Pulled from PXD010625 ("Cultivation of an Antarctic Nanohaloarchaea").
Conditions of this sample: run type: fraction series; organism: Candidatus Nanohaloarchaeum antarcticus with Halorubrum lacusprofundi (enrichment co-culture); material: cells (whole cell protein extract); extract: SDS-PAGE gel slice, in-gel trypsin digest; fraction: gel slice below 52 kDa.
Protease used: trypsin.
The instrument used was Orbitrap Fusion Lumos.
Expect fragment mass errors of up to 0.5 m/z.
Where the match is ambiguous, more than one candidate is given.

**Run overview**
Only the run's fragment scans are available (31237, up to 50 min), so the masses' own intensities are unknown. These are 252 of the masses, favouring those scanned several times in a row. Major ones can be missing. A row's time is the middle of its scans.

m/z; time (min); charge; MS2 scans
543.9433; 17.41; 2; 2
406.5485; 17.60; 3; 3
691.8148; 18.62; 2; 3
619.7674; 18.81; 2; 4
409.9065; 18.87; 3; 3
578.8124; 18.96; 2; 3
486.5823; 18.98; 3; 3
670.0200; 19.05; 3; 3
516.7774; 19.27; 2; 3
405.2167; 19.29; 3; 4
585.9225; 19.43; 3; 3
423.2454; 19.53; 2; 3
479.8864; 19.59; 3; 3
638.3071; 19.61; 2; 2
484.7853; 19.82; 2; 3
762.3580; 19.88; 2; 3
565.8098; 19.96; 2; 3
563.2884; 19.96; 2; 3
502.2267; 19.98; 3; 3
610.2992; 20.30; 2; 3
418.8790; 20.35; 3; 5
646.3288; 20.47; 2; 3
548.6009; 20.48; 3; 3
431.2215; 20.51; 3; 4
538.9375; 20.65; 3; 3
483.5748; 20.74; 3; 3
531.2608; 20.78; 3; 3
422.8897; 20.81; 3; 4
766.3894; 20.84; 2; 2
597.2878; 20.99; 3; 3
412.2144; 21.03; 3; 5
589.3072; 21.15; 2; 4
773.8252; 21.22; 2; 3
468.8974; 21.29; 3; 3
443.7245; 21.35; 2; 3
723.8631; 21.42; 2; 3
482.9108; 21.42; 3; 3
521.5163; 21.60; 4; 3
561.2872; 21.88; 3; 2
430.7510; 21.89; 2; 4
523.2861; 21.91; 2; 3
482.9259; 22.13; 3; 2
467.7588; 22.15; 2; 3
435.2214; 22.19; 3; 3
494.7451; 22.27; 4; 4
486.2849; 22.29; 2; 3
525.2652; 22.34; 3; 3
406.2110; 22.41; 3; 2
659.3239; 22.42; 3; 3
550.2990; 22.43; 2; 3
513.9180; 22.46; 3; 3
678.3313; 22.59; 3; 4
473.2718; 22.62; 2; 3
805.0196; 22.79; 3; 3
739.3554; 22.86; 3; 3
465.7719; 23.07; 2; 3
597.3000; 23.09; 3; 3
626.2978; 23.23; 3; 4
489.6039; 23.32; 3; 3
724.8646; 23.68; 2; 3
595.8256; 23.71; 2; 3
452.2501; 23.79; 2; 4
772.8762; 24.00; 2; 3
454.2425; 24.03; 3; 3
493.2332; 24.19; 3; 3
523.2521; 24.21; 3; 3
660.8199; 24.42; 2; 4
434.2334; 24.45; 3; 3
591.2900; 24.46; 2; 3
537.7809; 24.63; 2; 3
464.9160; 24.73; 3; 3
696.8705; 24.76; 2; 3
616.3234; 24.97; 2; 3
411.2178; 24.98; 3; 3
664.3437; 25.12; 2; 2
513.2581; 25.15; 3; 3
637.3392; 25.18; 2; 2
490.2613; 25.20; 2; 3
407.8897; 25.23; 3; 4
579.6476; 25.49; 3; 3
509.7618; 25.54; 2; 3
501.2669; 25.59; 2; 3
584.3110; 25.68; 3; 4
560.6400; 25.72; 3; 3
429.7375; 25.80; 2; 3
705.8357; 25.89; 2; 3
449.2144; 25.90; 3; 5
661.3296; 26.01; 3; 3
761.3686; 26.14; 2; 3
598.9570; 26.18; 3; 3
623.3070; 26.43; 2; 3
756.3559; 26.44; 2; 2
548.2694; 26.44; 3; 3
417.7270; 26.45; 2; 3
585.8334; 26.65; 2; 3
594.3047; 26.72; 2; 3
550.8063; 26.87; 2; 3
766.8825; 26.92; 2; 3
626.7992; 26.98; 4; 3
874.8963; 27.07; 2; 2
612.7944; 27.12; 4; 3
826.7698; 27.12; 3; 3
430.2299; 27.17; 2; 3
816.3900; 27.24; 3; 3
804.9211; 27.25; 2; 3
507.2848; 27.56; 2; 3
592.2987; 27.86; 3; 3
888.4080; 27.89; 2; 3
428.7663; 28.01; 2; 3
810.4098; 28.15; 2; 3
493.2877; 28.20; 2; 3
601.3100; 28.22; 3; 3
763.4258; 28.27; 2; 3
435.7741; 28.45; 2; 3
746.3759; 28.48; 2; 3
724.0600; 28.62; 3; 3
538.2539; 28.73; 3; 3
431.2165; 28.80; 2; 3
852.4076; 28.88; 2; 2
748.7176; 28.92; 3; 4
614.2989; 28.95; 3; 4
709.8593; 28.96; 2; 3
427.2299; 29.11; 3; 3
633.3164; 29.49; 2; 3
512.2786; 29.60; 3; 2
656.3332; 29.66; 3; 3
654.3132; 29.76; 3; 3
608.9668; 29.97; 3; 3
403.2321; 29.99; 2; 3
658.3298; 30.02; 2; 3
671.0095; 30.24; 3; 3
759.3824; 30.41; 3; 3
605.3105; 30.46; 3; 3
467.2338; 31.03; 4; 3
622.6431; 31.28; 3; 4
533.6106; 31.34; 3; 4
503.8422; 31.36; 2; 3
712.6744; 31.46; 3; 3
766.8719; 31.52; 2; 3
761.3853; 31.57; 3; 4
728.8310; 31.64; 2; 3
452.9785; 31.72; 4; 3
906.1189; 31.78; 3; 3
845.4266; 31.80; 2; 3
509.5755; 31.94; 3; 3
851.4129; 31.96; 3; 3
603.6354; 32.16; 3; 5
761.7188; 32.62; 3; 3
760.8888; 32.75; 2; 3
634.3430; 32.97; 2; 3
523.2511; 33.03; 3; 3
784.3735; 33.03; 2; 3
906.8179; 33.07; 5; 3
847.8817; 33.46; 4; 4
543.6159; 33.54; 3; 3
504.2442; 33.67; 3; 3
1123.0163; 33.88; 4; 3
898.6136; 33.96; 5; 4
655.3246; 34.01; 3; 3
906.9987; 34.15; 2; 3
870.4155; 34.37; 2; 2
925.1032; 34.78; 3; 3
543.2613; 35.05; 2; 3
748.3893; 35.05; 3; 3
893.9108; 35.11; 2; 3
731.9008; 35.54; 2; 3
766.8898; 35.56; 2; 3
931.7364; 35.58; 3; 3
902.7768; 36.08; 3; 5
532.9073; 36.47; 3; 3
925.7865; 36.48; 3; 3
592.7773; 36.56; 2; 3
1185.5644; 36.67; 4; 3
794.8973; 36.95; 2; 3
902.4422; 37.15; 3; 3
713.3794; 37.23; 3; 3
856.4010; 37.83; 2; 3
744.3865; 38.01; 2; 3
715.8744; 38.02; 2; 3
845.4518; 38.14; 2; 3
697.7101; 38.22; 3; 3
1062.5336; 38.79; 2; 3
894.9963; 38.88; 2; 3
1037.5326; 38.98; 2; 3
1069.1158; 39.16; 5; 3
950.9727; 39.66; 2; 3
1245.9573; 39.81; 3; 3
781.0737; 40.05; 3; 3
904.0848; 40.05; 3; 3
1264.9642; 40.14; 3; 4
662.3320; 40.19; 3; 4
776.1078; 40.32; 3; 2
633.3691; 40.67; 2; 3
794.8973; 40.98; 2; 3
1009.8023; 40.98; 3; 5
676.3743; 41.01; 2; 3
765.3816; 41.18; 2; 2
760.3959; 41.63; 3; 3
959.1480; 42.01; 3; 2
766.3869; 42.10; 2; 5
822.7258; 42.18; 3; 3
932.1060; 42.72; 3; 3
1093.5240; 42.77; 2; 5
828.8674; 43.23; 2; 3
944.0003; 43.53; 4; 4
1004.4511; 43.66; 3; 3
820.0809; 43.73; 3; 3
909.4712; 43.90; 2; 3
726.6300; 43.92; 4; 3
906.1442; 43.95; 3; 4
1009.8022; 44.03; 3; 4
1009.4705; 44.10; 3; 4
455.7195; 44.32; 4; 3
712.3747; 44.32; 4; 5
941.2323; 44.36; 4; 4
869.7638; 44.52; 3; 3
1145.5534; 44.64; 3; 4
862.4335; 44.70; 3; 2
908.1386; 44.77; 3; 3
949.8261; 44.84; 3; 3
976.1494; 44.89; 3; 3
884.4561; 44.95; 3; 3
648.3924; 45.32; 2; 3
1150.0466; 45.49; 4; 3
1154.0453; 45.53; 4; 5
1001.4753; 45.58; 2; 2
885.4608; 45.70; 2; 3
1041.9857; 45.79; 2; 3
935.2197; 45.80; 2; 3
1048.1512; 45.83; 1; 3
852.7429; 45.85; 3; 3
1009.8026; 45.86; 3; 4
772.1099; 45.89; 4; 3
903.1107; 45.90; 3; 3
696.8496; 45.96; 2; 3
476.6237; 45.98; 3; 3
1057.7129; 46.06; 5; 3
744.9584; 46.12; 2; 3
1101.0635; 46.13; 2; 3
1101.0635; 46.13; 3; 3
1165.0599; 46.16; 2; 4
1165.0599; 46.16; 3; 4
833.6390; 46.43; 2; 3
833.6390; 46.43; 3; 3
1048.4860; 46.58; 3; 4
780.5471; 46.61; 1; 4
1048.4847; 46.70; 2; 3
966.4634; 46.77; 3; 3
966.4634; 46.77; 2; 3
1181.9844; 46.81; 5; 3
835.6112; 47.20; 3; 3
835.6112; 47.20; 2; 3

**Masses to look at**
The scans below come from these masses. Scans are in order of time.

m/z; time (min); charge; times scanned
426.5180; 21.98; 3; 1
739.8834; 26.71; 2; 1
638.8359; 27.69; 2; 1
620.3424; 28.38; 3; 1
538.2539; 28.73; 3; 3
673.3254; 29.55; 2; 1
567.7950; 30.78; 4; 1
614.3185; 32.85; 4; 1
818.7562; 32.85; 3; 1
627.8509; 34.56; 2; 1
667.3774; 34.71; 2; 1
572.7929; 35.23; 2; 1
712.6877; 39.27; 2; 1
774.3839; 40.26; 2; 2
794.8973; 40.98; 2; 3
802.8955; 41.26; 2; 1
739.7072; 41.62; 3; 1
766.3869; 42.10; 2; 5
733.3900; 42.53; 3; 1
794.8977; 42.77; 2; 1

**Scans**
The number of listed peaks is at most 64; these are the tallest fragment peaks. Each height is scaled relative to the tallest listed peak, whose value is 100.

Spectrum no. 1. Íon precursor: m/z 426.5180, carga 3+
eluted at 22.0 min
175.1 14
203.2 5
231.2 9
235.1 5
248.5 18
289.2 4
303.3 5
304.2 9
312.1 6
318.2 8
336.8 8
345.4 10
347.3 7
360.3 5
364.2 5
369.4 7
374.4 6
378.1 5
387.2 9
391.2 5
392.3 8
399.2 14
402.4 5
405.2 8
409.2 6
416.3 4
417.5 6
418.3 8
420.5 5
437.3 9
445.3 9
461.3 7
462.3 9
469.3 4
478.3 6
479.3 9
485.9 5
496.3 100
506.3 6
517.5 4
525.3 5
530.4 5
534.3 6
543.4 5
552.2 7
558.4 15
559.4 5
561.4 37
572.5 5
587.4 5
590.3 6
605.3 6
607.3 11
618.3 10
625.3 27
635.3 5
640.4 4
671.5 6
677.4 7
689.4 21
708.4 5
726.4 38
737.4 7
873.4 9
Ranked matches:
1. SSDDFTEPSHR 0.99
Peak assignments: 175.1: y1 or b2; 304.2: y5-H2O++; 312.1: y2; 318.2: b6-H2O++; 387.2: b4-H2O; 399.2: y3; 405.2: b4; 437.3: y7++; 478.3: y4-H2O; 479.3: y4-NH3; 496.3: y4; 607.3: y5-H2O; 625.3: y5; 708.4: y6-H2O; 726.4: y6; 873.4: y7

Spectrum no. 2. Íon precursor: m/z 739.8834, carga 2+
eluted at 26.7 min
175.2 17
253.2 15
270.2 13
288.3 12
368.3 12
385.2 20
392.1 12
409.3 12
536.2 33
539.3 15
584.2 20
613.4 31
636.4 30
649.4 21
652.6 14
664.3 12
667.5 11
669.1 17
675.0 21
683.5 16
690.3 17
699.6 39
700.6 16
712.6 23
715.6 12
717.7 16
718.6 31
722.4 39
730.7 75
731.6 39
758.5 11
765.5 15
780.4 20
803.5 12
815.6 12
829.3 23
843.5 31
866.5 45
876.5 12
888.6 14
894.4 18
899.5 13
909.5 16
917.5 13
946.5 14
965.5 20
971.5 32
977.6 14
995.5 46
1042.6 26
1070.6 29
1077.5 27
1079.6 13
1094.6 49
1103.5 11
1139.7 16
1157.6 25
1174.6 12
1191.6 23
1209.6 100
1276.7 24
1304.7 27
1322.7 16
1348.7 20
Ranked matches:
1. LRDVETEQVSFR 0.99
Peak assignments: 175.2: y1; 253.2: b2-NH3; 270.2: b2; 368.3: b3-NH3; 385.2: b3; 409.3: y3; 613.4: b5; 636.4: y5; 683.5: y11++; 730.7: precursor-H2O++; 765.5: y6; 843.5: b7; 866.5: y7; 971.5: b8; 995.5: y8; 1042.6: a9; 1070.6: b9; 1094.6: y9; 1139.7: b10-H2O; 1157.6: b10; 1191.6: y10-H2O; 1209.6: y10; 1276.7: a11; 1304.7: b11; 1348.7: y11-NH3

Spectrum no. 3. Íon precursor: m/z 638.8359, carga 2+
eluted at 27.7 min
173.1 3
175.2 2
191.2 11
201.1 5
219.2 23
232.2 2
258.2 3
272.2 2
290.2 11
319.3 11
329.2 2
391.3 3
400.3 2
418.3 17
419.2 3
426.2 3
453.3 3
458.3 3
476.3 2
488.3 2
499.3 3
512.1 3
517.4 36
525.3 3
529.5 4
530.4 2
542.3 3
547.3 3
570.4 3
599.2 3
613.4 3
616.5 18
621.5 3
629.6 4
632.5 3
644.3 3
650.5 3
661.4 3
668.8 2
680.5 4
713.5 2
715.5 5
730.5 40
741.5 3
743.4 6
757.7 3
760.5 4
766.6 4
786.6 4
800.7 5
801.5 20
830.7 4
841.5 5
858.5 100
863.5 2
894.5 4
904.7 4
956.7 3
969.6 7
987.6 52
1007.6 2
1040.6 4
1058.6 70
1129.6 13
Ranked matches:
1. FAAEGANVVVSGR 0.99
Peak assignments: 175.2: y1; 191.2: a2; 201.1: b2-H2O; 219.2: b2; 232.2: y2; 272.2: b3-H2O; 290.2: b3; 319.3: y3; 391.3: a4; 400.3: y4-H2O; 418.3: y4; 458.3: b5-H2O; 476.3: b5; 499.3: y5-H2O; 517.4: y5; 547.3: b6; 616.5: y6; 644.3: b7-NH3; 661.4: b7; 713.5: y7-NH3; 730.5: y7; 743.4: b8-NH3; 760.5: b8; 801.5: y8; 858.5: y9; 969.6: y10-H2O; 987.6: y10; 1040.6: y11-H2O; 1058.6: y11; 1129.6: y12

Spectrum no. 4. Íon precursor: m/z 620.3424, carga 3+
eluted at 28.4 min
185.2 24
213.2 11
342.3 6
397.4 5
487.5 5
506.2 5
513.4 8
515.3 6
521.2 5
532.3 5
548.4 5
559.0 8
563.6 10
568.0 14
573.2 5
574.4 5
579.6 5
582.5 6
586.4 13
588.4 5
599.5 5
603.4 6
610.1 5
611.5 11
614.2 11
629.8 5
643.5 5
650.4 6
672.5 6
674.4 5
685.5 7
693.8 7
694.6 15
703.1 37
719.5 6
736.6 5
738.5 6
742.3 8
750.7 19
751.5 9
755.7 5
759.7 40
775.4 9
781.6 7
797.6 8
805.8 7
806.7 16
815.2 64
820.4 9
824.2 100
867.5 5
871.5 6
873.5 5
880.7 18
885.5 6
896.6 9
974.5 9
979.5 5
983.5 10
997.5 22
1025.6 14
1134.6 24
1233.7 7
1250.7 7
Ranked matches: unassigned

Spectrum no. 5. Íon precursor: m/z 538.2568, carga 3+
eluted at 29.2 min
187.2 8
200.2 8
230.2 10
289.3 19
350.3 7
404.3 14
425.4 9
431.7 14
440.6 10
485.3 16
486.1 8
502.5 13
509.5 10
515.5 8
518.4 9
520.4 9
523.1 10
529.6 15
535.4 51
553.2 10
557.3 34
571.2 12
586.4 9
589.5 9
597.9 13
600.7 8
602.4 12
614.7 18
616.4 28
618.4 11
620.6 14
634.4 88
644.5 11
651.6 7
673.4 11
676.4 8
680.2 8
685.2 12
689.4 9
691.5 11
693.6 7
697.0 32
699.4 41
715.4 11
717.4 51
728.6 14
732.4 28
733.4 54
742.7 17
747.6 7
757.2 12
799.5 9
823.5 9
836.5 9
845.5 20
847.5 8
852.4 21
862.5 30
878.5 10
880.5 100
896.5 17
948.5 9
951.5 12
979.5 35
Ranked matches:
1. RNVDMTYVVMDNR 0.99
Peak assignments: 289.3: y2; 350.3: b6-H2O++; 404.3: y3; 485.3: b4; 535.4: y4; 616.4: b5; 634.4: y5; 699.4: b6-H2O; 717.4: b6; 733.4: y6; 862.5: b7-H2O; 880.5: b7; 896.5: y7; 979.5: b8

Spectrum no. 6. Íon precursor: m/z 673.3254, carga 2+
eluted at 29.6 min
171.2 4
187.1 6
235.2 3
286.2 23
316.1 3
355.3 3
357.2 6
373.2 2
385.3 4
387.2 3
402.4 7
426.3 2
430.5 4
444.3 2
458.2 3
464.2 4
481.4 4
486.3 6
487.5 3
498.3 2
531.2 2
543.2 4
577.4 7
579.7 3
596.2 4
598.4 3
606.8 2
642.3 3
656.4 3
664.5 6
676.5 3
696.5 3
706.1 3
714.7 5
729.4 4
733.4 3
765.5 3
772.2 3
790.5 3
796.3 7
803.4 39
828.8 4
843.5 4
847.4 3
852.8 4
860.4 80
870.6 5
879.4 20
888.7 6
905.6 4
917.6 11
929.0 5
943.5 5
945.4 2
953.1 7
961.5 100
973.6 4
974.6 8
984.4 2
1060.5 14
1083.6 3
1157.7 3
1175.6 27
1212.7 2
Ranked matches:
1. GIDVTGPELC(cam)ER 0.99
Peak assignments: 171.2: b2; 286.2: b3; 357.2: a4; 385.3: b4; 458.2: a5; 464.2: y3; 481.4: y8++; 486.3: b5; 543.2: b6; 577.4: y4; 803.4: y6; 843.5: y7-NH3; 860.4: y7; 943.5: y8-H2O; 961.5: y8; 1060.5: y9; 1175.6: y10

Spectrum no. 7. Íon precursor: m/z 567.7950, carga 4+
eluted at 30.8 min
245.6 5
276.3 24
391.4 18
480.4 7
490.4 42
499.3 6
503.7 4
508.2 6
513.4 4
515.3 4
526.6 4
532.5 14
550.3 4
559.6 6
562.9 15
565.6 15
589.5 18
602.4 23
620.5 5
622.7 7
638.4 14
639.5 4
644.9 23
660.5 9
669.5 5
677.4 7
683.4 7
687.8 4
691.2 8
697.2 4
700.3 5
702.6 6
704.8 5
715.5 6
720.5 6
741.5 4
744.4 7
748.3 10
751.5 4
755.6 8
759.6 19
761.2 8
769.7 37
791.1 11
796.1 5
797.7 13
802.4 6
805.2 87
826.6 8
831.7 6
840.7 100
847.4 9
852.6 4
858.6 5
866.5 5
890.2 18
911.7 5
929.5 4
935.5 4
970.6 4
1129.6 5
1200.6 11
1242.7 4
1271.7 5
Ranked matches:
1. AVTHASAIDELRESGAAVVDTR 0.99
Peak assignments: 276.3: y2; 391.4: y3; 480.4: b5; 490.4: y4; 589.5: y5; 638.4: b7; 639.5: b7 13C; 660.5: y6; 751.5: b8; 759.6: y14++; 769.7: b15++; 805.2: b16++; 840.7: b17++; 858.6: y9-NH3; 866.5: b9; 890.2: b18++

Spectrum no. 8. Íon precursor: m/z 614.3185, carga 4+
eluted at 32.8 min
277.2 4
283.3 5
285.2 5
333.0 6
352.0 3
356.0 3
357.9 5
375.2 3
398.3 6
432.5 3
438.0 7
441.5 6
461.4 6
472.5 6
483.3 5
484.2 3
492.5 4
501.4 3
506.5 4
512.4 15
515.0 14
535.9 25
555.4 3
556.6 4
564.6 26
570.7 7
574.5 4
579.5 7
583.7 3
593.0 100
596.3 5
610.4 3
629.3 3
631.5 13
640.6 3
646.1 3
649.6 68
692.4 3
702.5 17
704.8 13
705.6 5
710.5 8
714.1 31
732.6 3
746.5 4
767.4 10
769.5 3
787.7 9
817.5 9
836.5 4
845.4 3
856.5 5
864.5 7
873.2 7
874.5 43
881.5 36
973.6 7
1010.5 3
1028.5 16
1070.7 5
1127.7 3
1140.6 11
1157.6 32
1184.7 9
Ranked matches:
1. FHINPTGNFEIGGPVGDAGLTGRK 0.99
Peak assignments: 398.3: b3; 461.4: y4; 512.4: b4; 515.0: b9++; 535.9: y11++; 564.6: y12++; 574.5: y5; 593.0: y13++; 631.5: y6; 649.6: y14++; 692.4: b6-H2O; 702.5: y7; 710.5: b6; 714.1: y15++; 767.4: b7; 787.7: y16++; 817.5: y8; 856.5: y9-H2O; 873.2: y18++; 874.5: y9; 881.5: b8; 973.6: y10; 1010.5: b9-H2O; 1028.5: b9; 1070.7: y11; 1127.7: y12; 1140.6: b10-NH3; 1157.6: b10; 1184.7: y13

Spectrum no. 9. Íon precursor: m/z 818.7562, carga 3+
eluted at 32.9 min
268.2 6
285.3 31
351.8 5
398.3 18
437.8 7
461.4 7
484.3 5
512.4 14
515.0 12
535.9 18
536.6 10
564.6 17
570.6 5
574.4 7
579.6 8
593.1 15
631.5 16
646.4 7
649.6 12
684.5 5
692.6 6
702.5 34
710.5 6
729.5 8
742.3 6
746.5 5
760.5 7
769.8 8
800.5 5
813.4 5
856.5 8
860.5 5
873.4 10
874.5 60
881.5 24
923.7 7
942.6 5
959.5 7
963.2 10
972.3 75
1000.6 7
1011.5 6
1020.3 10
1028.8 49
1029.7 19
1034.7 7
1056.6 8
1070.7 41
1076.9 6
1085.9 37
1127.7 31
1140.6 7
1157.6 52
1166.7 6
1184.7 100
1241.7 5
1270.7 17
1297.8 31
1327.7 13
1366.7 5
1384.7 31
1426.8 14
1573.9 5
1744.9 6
Same neutral mass as scan 8, in a different charge state and at about the same time. Shared peaks include scan 8's y11, y11++, y12, y12++, y13, y13++, y14++ and y18++.
Ranked matches:
1. FHINPTGNFEIGGPVGDAGLTGRK 0.99
Peak assignments: 268.2: b2-NH3; 285.3: b2 or y2-H2O; 351.8: y7++; 398.3: b3; 437.8: y9++; 461.4: y4; 484.3: a4; 512.4: b4; 515.0: b9++; 535.9: y11++; 564.6: y12++; 574.4: y5; 579.6: b10++; 593.1: y13++; 631.5: y6; 649.6: y14++; 702.5: y7; 710.5: b6; 769.8: y23+++; 800.5: y8-NH3; 856.5: y9-H2O; 873.4: y18++; 874.5: y9; 881.5: b8; 923.7: y19++; 963.2: y20-H2O++; 972.3: y20++; 1000.6: a9; 1011.5: b9-NH3; 1020.3: y21-H2O++; 1028.8: y21++ or b9; 1070.7: y11; 1085.9: y22++; 1127.7: y12; 1140.6: b10-NH3; 1157.6: b10; 1166.7: y13-H2O; 1184.7: y13; 1270.7: b11; 1297.8: y14; 1327.7: b12; 1366.7: b13-H2O; 1384.7: b13; 1426.8: y15; 1573.9: y16; 1744.9: y18

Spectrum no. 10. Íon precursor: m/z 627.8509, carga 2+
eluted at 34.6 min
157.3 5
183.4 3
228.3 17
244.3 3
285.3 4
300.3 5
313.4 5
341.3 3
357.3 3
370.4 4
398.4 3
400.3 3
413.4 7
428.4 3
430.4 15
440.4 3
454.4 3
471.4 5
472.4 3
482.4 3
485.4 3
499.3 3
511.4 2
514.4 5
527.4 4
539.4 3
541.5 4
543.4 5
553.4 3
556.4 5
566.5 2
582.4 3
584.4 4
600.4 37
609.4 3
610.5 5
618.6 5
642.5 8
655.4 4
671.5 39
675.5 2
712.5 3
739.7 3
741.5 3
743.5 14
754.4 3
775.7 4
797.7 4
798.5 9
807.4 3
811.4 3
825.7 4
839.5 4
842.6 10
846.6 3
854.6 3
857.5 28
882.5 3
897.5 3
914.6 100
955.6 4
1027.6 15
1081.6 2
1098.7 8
Ranked matches:
1. GVAIGWAGLPASR 0.99
Peak assignments: 228.3: b3; 313.4: a4; 341.3: b4; 370.4: a5; 398.4: b5; 430.4: y4; 543.4: y5; 556.4: a6; 566.5: b6-H2O; 582.4: y6-H2O; 584.4: b6; 600.4: y6; 655.4: b7; 671.5: y7; 712.5: b8; 807.4: b9-H2O; 825.7: b9; 839.5: y8-H2O; 857.5: y8; 897.5: y9-NH3; 914.6: y9; 1027.6: y10; 1098.7: y11

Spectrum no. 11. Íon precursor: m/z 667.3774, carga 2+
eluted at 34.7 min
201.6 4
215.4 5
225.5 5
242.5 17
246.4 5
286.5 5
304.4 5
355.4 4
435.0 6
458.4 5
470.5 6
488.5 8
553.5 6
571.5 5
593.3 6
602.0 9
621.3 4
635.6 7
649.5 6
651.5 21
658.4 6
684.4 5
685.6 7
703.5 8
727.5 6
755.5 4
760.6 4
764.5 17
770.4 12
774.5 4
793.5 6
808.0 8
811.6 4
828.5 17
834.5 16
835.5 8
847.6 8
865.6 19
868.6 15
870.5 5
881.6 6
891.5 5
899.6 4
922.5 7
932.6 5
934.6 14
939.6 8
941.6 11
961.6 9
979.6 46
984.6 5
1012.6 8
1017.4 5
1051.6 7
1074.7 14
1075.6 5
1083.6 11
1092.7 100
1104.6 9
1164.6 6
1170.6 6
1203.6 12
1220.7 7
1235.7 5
Ranked matches:
1. IQLNTLYAIER 0.99
Peak assignments: 355.4: b3; 488.5: y4; 553.5: b5-NH3; 602.0: y10-H2O++; 651.5: y5; 764.5: y6; 828.5: b7-H2O; 847.6: y7-H2O; 865.6: y7; 899.6: b8-H2O; 961.6: y8-H2O; 979.6: y8; 1012.6: b9-H2O; 1074.7: y9-H2O; 1092.7: y9; 1203.6: y10-NH3; 1220.7: y10

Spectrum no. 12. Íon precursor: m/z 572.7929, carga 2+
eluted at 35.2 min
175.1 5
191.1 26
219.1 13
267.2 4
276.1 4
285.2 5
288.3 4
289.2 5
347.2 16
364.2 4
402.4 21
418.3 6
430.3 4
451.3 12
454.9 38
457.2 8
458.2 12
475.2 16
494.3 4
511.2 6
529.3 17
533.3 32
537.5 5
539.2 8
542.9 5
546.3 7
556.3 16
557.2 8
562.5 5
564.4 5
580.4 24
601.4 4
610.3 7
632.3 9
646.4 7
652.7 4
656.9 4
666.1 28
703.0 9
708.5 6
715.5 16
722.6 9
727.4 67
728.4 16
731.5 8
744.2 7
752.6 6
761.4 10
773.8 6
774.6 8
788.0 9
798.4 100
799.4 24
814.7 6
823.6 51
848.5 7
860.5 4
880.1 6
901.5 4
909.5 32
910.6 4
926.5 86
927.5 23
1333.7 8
Ranked matches:
1. AFQAFEYLR 0.99
Peak assignments: 175.1: y1; 191.1: a2; 219.1: b2; 288.3: y2; 347.2: b3; 364.2: y5++; 418.3: b4; 451.3: y3; 454.9: y7-H2O++; 562.5: y4-H2O; 580.4: y4; 727.4: y5; 728.4: y5 13C; 798.4: y6; 799.4: y6 13C; 909.5: y7-NH3; 910.6: y7-NH3 13C; 926.5: y7; 927.5: y7 13C

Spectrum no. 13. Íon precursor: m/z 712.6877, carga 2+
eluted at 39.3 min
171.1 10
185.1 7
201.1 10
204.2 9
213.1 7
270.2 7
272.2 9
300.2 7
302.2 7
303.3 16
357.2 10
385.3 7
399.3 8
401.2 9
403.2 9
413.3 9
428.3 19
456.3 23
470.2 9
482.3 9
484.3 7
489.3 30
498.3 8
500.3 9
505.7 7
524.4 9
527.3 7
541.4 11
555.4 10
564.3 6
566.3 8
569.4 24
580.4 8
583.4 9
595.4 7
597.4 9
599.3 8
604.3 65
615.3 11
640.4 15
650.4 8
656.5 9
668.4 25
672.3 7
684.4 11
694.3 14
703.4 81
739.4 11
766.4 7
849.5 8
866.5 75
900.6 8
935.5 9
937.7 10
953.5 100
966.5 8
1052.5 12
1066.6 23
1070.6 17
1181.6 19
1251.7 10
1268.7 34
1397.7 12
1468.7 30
Ranked matches: none found

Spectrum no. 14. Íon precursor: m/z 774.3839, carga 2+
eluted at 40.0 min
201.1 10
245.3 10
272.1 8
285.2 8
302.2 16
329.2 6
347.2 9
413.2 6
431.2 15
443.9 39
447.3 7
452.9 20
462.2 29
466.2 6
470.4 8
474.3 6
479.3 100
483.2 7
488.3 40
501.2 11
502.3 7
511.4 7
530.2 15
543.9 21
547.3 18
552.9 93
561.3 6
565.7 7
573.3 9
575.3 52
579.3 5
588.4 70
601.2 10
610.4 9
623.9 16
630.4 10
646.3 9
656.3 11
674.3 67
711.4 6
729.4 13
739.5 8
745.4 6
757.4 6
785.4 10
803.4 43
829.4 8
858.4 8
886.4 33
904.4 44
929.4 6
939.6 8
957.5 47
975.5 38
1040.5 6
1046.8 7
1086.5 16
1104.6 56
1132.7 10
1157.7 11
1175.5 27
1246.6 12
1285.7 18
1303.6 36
Ranked matches:
1. M(ox)AQDIVETAEAAGIL 0.99
Peak assignments: 201.1: b2-H2O; 245.3: y2; 285.2: y3-NH3; 302.2: y3; 329.2: b3-H2O; 347.2: b3; 462.2: b4; 547.3: a5; 573.3: y6; 575.3: b5; 646.3: a6; 656.3: b6-H2O; 674.3: b6; 745.4: y8; 785.4: b7-H2O; 803.4: b7; 886.4: b8-H2O; 904.4: b8; 957.5: b9-H2O; 975.5: b9; 1086.5: y11 or b10-H2O; 1104.6: b10; 1175.5: b11; 1246.6: b12; 1285.7: b13-H2O; 1303.6: b13

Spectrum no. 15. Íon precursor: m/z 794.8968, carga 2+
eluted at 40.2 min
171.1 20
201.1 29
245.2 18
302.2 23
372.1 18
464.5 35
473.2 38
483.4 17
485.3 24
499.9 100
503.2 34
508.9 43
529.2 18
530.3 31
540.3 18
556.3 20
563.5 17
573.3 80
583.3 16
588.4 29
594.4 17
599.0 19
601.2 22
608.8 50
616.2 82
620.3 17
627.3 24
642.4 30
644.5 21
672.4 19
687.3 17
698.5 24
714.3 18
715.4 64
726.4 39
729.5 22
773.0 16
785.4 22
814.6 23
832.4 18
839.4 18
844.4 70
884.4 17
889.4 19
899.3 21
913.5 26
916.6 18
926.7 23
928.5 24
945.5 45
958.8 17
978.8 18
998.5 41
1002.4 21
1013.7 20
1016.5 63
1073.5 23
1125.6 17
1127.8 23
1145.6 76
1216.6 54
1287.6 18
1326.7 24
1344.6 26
Compared with scan 14, this peptide measures about 41.03 Da heavier. Recurring here: that scan's y2, y3 and y6. Moved by the same mass: scan 14's b4 to 503.2, b5 to 616.2, b6 to 715.4, b7 to 844.4, b8 to 945.5.
Ranked matches:
1. M(cam)AQDIVETAEAAGIL 0.55
2. MAQD(cam)IVETAEAAGIL 0.15
These differ only in where the modification sits.
Peak assignments (first sequence): 245.2: y2; 302.2: y3; 485.3: b4-H2O; 503.2: b4; 556.3: y6-NH3; 573.3: y6; 588.4: a5; 616.2: b5; 687.3: a6; 698.5: b6-NH3; 715.4: b6; 844.4: b7; 928.5: b8-NH3; 945.5: b8; 998.5: b9-H2O; 1016.5: b9; 1145.6: b10; 1216.6: b11; 1287.6: b12; 1326.7: b13-H2O; 1344.6: b13

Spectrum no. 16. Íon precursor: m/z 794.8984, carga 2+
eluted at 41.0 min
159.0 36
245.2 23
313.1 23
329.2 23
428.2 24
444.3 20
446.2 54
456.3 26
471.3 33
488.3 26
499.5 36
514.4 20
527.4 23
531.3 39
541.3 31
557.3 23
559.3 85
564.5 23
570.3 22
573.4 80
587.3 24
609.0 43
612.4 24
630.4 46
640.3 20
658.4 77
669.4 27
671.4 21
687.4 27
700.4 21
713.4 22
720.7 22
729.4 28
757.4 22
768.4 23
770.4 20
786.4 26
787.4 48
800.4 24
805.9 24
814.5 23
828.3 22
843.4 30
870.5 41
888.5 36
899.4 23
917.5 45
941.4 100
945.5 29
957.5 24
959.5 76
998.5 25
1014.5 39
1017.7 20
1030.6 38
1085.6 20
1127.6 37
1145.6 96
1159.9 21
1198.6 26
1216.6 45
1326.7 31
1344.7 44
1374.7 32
Compared with scan 14, this peptide measures about 41.03 Da heavier. The peaks in common include scan 14's y2. Shifted by that mass: scan 14's b10 to 1145.6, b11 to 1216.6, b13 to 1344.7.
Ranked matches:
1. MAQDIVETAE(cam)AAGIL 0.90
Peak assignments: 245.2: y2; 313.1: b3-H2O; 428.2: b4-H2O; 444.3: y5; 446.2: b4; 531.3: a5; 541.3: b5-H2O; 559.3: b5; 612.4: y6-H2O; 630.4: y6; 640.3: b6-H2O; 658.4: b6; 770.4: b7-NH3; 787.4: b7; 870.5: b8-H2O; 888.5: b8; 959.5: b9; 1030.6: y10; 1127.6: b10-H2O; 1145.6: b10; 1198.6: b11-H2O; 1216.6: b11; 1326.7: b13-H2O; 1344.7: b13

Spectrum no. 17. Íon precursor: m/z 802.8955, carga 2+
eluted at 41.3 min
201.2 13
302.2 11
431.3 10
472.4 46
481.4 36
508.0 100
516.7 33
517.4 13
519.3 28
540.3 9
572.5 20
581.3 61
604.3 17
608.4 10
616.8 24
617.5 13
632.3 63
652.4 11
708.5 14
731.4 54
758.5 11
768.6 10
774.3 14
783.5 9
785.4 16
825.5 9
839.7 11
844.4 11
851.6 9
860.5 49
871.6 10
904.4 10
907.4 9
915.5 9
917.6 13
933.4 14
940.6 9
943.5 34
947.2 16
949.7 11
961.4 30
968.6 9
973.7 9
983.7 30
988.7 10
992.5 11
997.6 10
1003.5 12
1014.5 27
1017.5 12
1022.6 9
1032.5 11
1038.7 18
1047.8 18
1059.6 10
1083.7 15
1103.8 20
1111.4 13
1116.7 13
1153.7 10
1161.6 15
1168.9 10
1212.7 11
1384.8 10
Compared with scan 14, the neutral mass is about 57.02 Da heavier. Shared peaks include scan 14's y3. Shifted by that mass: that scan's b4 to 519.3, b5 to 632.3, b6 to 731.4, b7 to 860.5, b8 to 961.4.
Ranked matches:
1. M(ox)AQD(cam)IVETAEAAGIL 0.55
2. (cam)-M(ox)AQDIVETAEAAGIL 0.15
These differ only in where the modification sits.
Peak assignments (first sequence): 201.2: b2-H2O; 302.2: y3; 519.3: b4; 604.3: a5; 632.3: b5; 731.4: b6; 860.5: b7; 943.5: b8-H2O; 961.4: b8; 973.7: y10; 1014.5: b9-H2O; 1032.5: b9; 1161.6: b10

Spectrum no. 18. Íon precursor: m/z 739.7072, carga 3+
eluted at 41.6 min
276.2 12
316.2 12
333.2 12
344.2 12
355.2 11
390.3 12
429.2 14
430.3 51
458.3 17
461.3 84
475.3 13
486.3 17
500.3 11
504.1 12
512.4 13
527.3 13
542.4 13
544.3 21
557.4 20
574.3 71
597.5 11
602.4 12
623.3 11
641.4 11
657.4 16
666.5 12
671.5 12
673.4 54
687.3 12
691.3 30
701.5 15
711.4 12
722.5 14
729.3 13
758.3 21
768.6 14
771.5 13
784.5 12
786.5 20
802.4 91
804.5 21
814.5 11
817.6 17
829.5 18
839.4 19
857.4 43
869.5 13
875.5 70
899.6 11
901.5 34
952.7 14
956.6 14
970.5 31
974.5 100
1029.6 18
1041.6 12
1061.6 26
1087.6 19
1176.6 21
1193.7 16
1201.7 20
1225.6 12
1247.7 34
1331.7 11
Ranked matches:
1. VVETLDEAIADC(cam)VEVIGASAR 0.99
Peak assignments: 316.2: y3-NH3; 333.2: y3; 429.2: b4; 461.3: y5; 512.4: b10-H2O++; 542.4: b5; 574.3: y6; 657.4: b6; 673.4: y7; 786.5: b7; 802.4: y8; 829.5: y16-H2O++ or a8; 839.4: b8-H2O; 857.4: b8; 901.5: y9; 970.5: b9; 1041.6: b10; 1061.6: y10; 1176.6: y11; 1247.7: y12

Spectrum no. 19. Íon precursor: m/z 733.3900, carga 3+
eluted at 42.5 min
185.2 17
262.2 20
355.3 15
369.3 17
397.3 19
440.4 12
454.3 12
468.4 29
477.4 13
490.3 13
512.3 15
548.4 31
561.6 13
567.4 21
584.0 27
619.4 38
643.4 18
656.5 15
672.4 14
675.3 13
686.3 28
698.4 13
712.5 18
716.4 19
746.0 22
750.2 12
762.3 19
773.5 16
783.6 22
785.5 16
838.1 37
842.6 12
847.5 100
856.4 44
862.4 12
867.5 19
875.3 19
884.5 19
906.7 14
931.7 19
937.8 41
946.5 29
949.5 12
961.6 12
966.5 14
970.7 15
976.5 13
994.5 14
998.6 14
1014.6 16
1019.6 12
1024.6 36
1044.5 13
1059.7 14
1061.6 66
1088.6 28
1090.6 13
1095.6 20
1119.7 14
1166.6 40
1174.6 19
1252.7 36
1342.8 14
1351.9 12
Ranked matches:
1. IGVVVVSSDPALDVIDELDSR 0.99
Peak assignments: 262.2: y2; 369.3: b4; 440.4: a5; 468.4: b5; 477.4: b10++; 490.3: y4; 567.4: b6; 619.4: y5; 716.4: y6-H2O; 847.5: y7; 856.4: b9; 906.7: y17-H2O++; 946.5: y8; 1014.6: y19++; 1024.6: b11; 1044.5: y9-NH3; 1061.6: y9; 1119.7: b12-H2O; 1174.6: y10; 1252.7: b13; 1342.8: y12; 1351.9: b14

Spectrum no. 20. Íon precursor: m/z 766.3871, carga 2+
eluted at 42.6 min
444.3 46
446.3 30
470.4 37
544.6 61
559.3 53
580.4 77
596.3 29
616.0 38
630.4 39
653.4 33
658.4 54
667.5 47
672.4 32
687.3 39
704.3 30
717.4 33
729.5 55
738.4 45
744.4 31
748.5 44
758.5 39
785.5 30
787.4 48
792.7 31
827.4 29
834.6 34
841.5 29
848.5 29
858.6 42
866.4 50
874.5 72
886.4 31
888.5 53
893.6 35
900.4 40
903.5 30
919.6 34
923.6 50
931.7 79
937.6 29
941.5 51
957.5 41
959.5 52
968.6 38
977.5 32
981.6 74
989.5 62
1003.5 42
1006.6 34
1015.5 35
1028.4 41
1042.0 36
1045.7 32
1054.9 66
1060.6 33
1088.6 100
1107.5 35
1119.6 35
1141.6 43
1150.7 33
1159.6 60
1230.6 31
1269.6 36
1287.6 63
Compared with scan 16, the neutral mass is about 57.02 Da lighter. Shared peaks include scan 16's b4, b5, b6, b7, b8, b9 and y5. Moved by the same mass: scan 16's b10 to 1088.6, b11 to 1159.6, b13 to 1287.6.
Ranked matches:
1. MAQDIVETAEAAGIL 0.99
Peak assignments: 444.3: y5; 446.3: b4; 559.3: b5; 658.4: b6; 787.4: b7; 874.5: y9; 888.5: b8; 959.5: b9; 1088.6: b10; 1159.6: b11; 1230.6: b12; 1287.6: b13

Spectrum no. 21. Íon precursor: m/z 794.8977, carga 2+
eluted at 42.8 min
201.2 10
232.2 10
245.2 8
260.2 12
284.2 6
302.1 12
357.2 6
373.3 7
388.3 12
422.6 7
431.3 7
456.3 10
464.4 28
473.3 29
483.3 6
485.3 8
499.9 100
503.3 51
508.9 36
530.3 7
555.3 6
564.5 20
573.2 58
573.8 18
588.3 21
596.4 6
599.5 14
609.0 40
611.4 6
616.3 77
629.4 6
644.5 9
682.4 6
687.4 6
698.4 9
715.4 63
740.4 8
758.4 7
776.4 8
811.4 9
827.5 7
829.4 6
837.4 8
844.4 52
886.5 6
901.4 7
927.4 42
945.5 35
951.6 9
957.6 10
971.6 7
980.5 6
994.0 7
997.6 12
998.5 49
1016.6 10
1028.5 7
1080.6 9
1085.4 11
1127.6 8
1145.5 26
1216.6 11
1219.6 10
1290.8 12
Ranked matches:
1. M(cam)AQDIVETAEAAGIL 0.50
2. (cam)-MAQDIVETAEAAGIL 0.15
These differ only in where the modification sits.
Peak assignments (first sequence): 232.2: a2; 245.2: y2; 260.2: b2; 284.2: y3-H2O; 302.1: y3; 373.3: y4; 388.3: b3; 485.3: b4-H2O; 503.3: b4; 555.3: y6-H2O; 588.3: a5; 616.3: b5; 644.5: y7; 687.4: a6; 698.4: b6-NH3; 715.4: b6; 827.5: b7-NH3; 844.4: b7; 927.4: b8-H2O; 945.5: b8; 998.5: b9-H2O; 1016.6: b9; 1127.6: b10-H2O; 1145.5: b10; 1216.6: b11

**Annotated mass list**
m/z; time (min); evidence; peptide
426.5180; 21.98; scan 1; SSDDFTEPSHR
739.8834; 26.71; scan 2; LRDVETEQVSFR
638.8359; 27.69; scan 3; FAAEGANVVVSGR
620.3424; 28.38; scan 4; no label
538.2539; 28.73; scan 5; RNVDMTYVVMDNR
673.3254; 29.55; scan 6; GIDVTGPELC(cam)ER
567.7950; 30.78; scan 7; AVTHASAIDELRESGAAVVDTR
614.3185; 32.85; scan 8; FHINPTGNFEIGGPVGDAGLTGRK
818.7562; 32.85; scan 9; FHINPTGNFEIGGPVGDAGLTGRK
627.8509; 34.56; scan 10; GVAIGWAGLPASR
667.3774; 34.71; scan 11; IQLNTLYAIER
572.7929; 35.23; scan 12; AFQAFEYLR
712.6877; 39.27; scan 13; no label
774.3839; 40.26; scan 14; M(ox)AQDIVETAEAAGIL
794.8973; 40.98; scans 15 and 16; MAQDIVETAE(cam)AAGIL
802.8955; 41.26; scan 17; M(ox)AQD(cam)IVETAEAAGIL (uncertain)
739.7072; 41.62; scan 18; VVETLDEAIADC(cam)VEVIGASAR
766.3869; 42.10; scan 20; MAQDIVETAEAAGIL
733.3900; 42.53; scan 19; IGVVVVSSDPALDVIDELDSR
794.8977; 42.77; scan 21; M(cam)AQDIVETAEAAGIL (only a guess)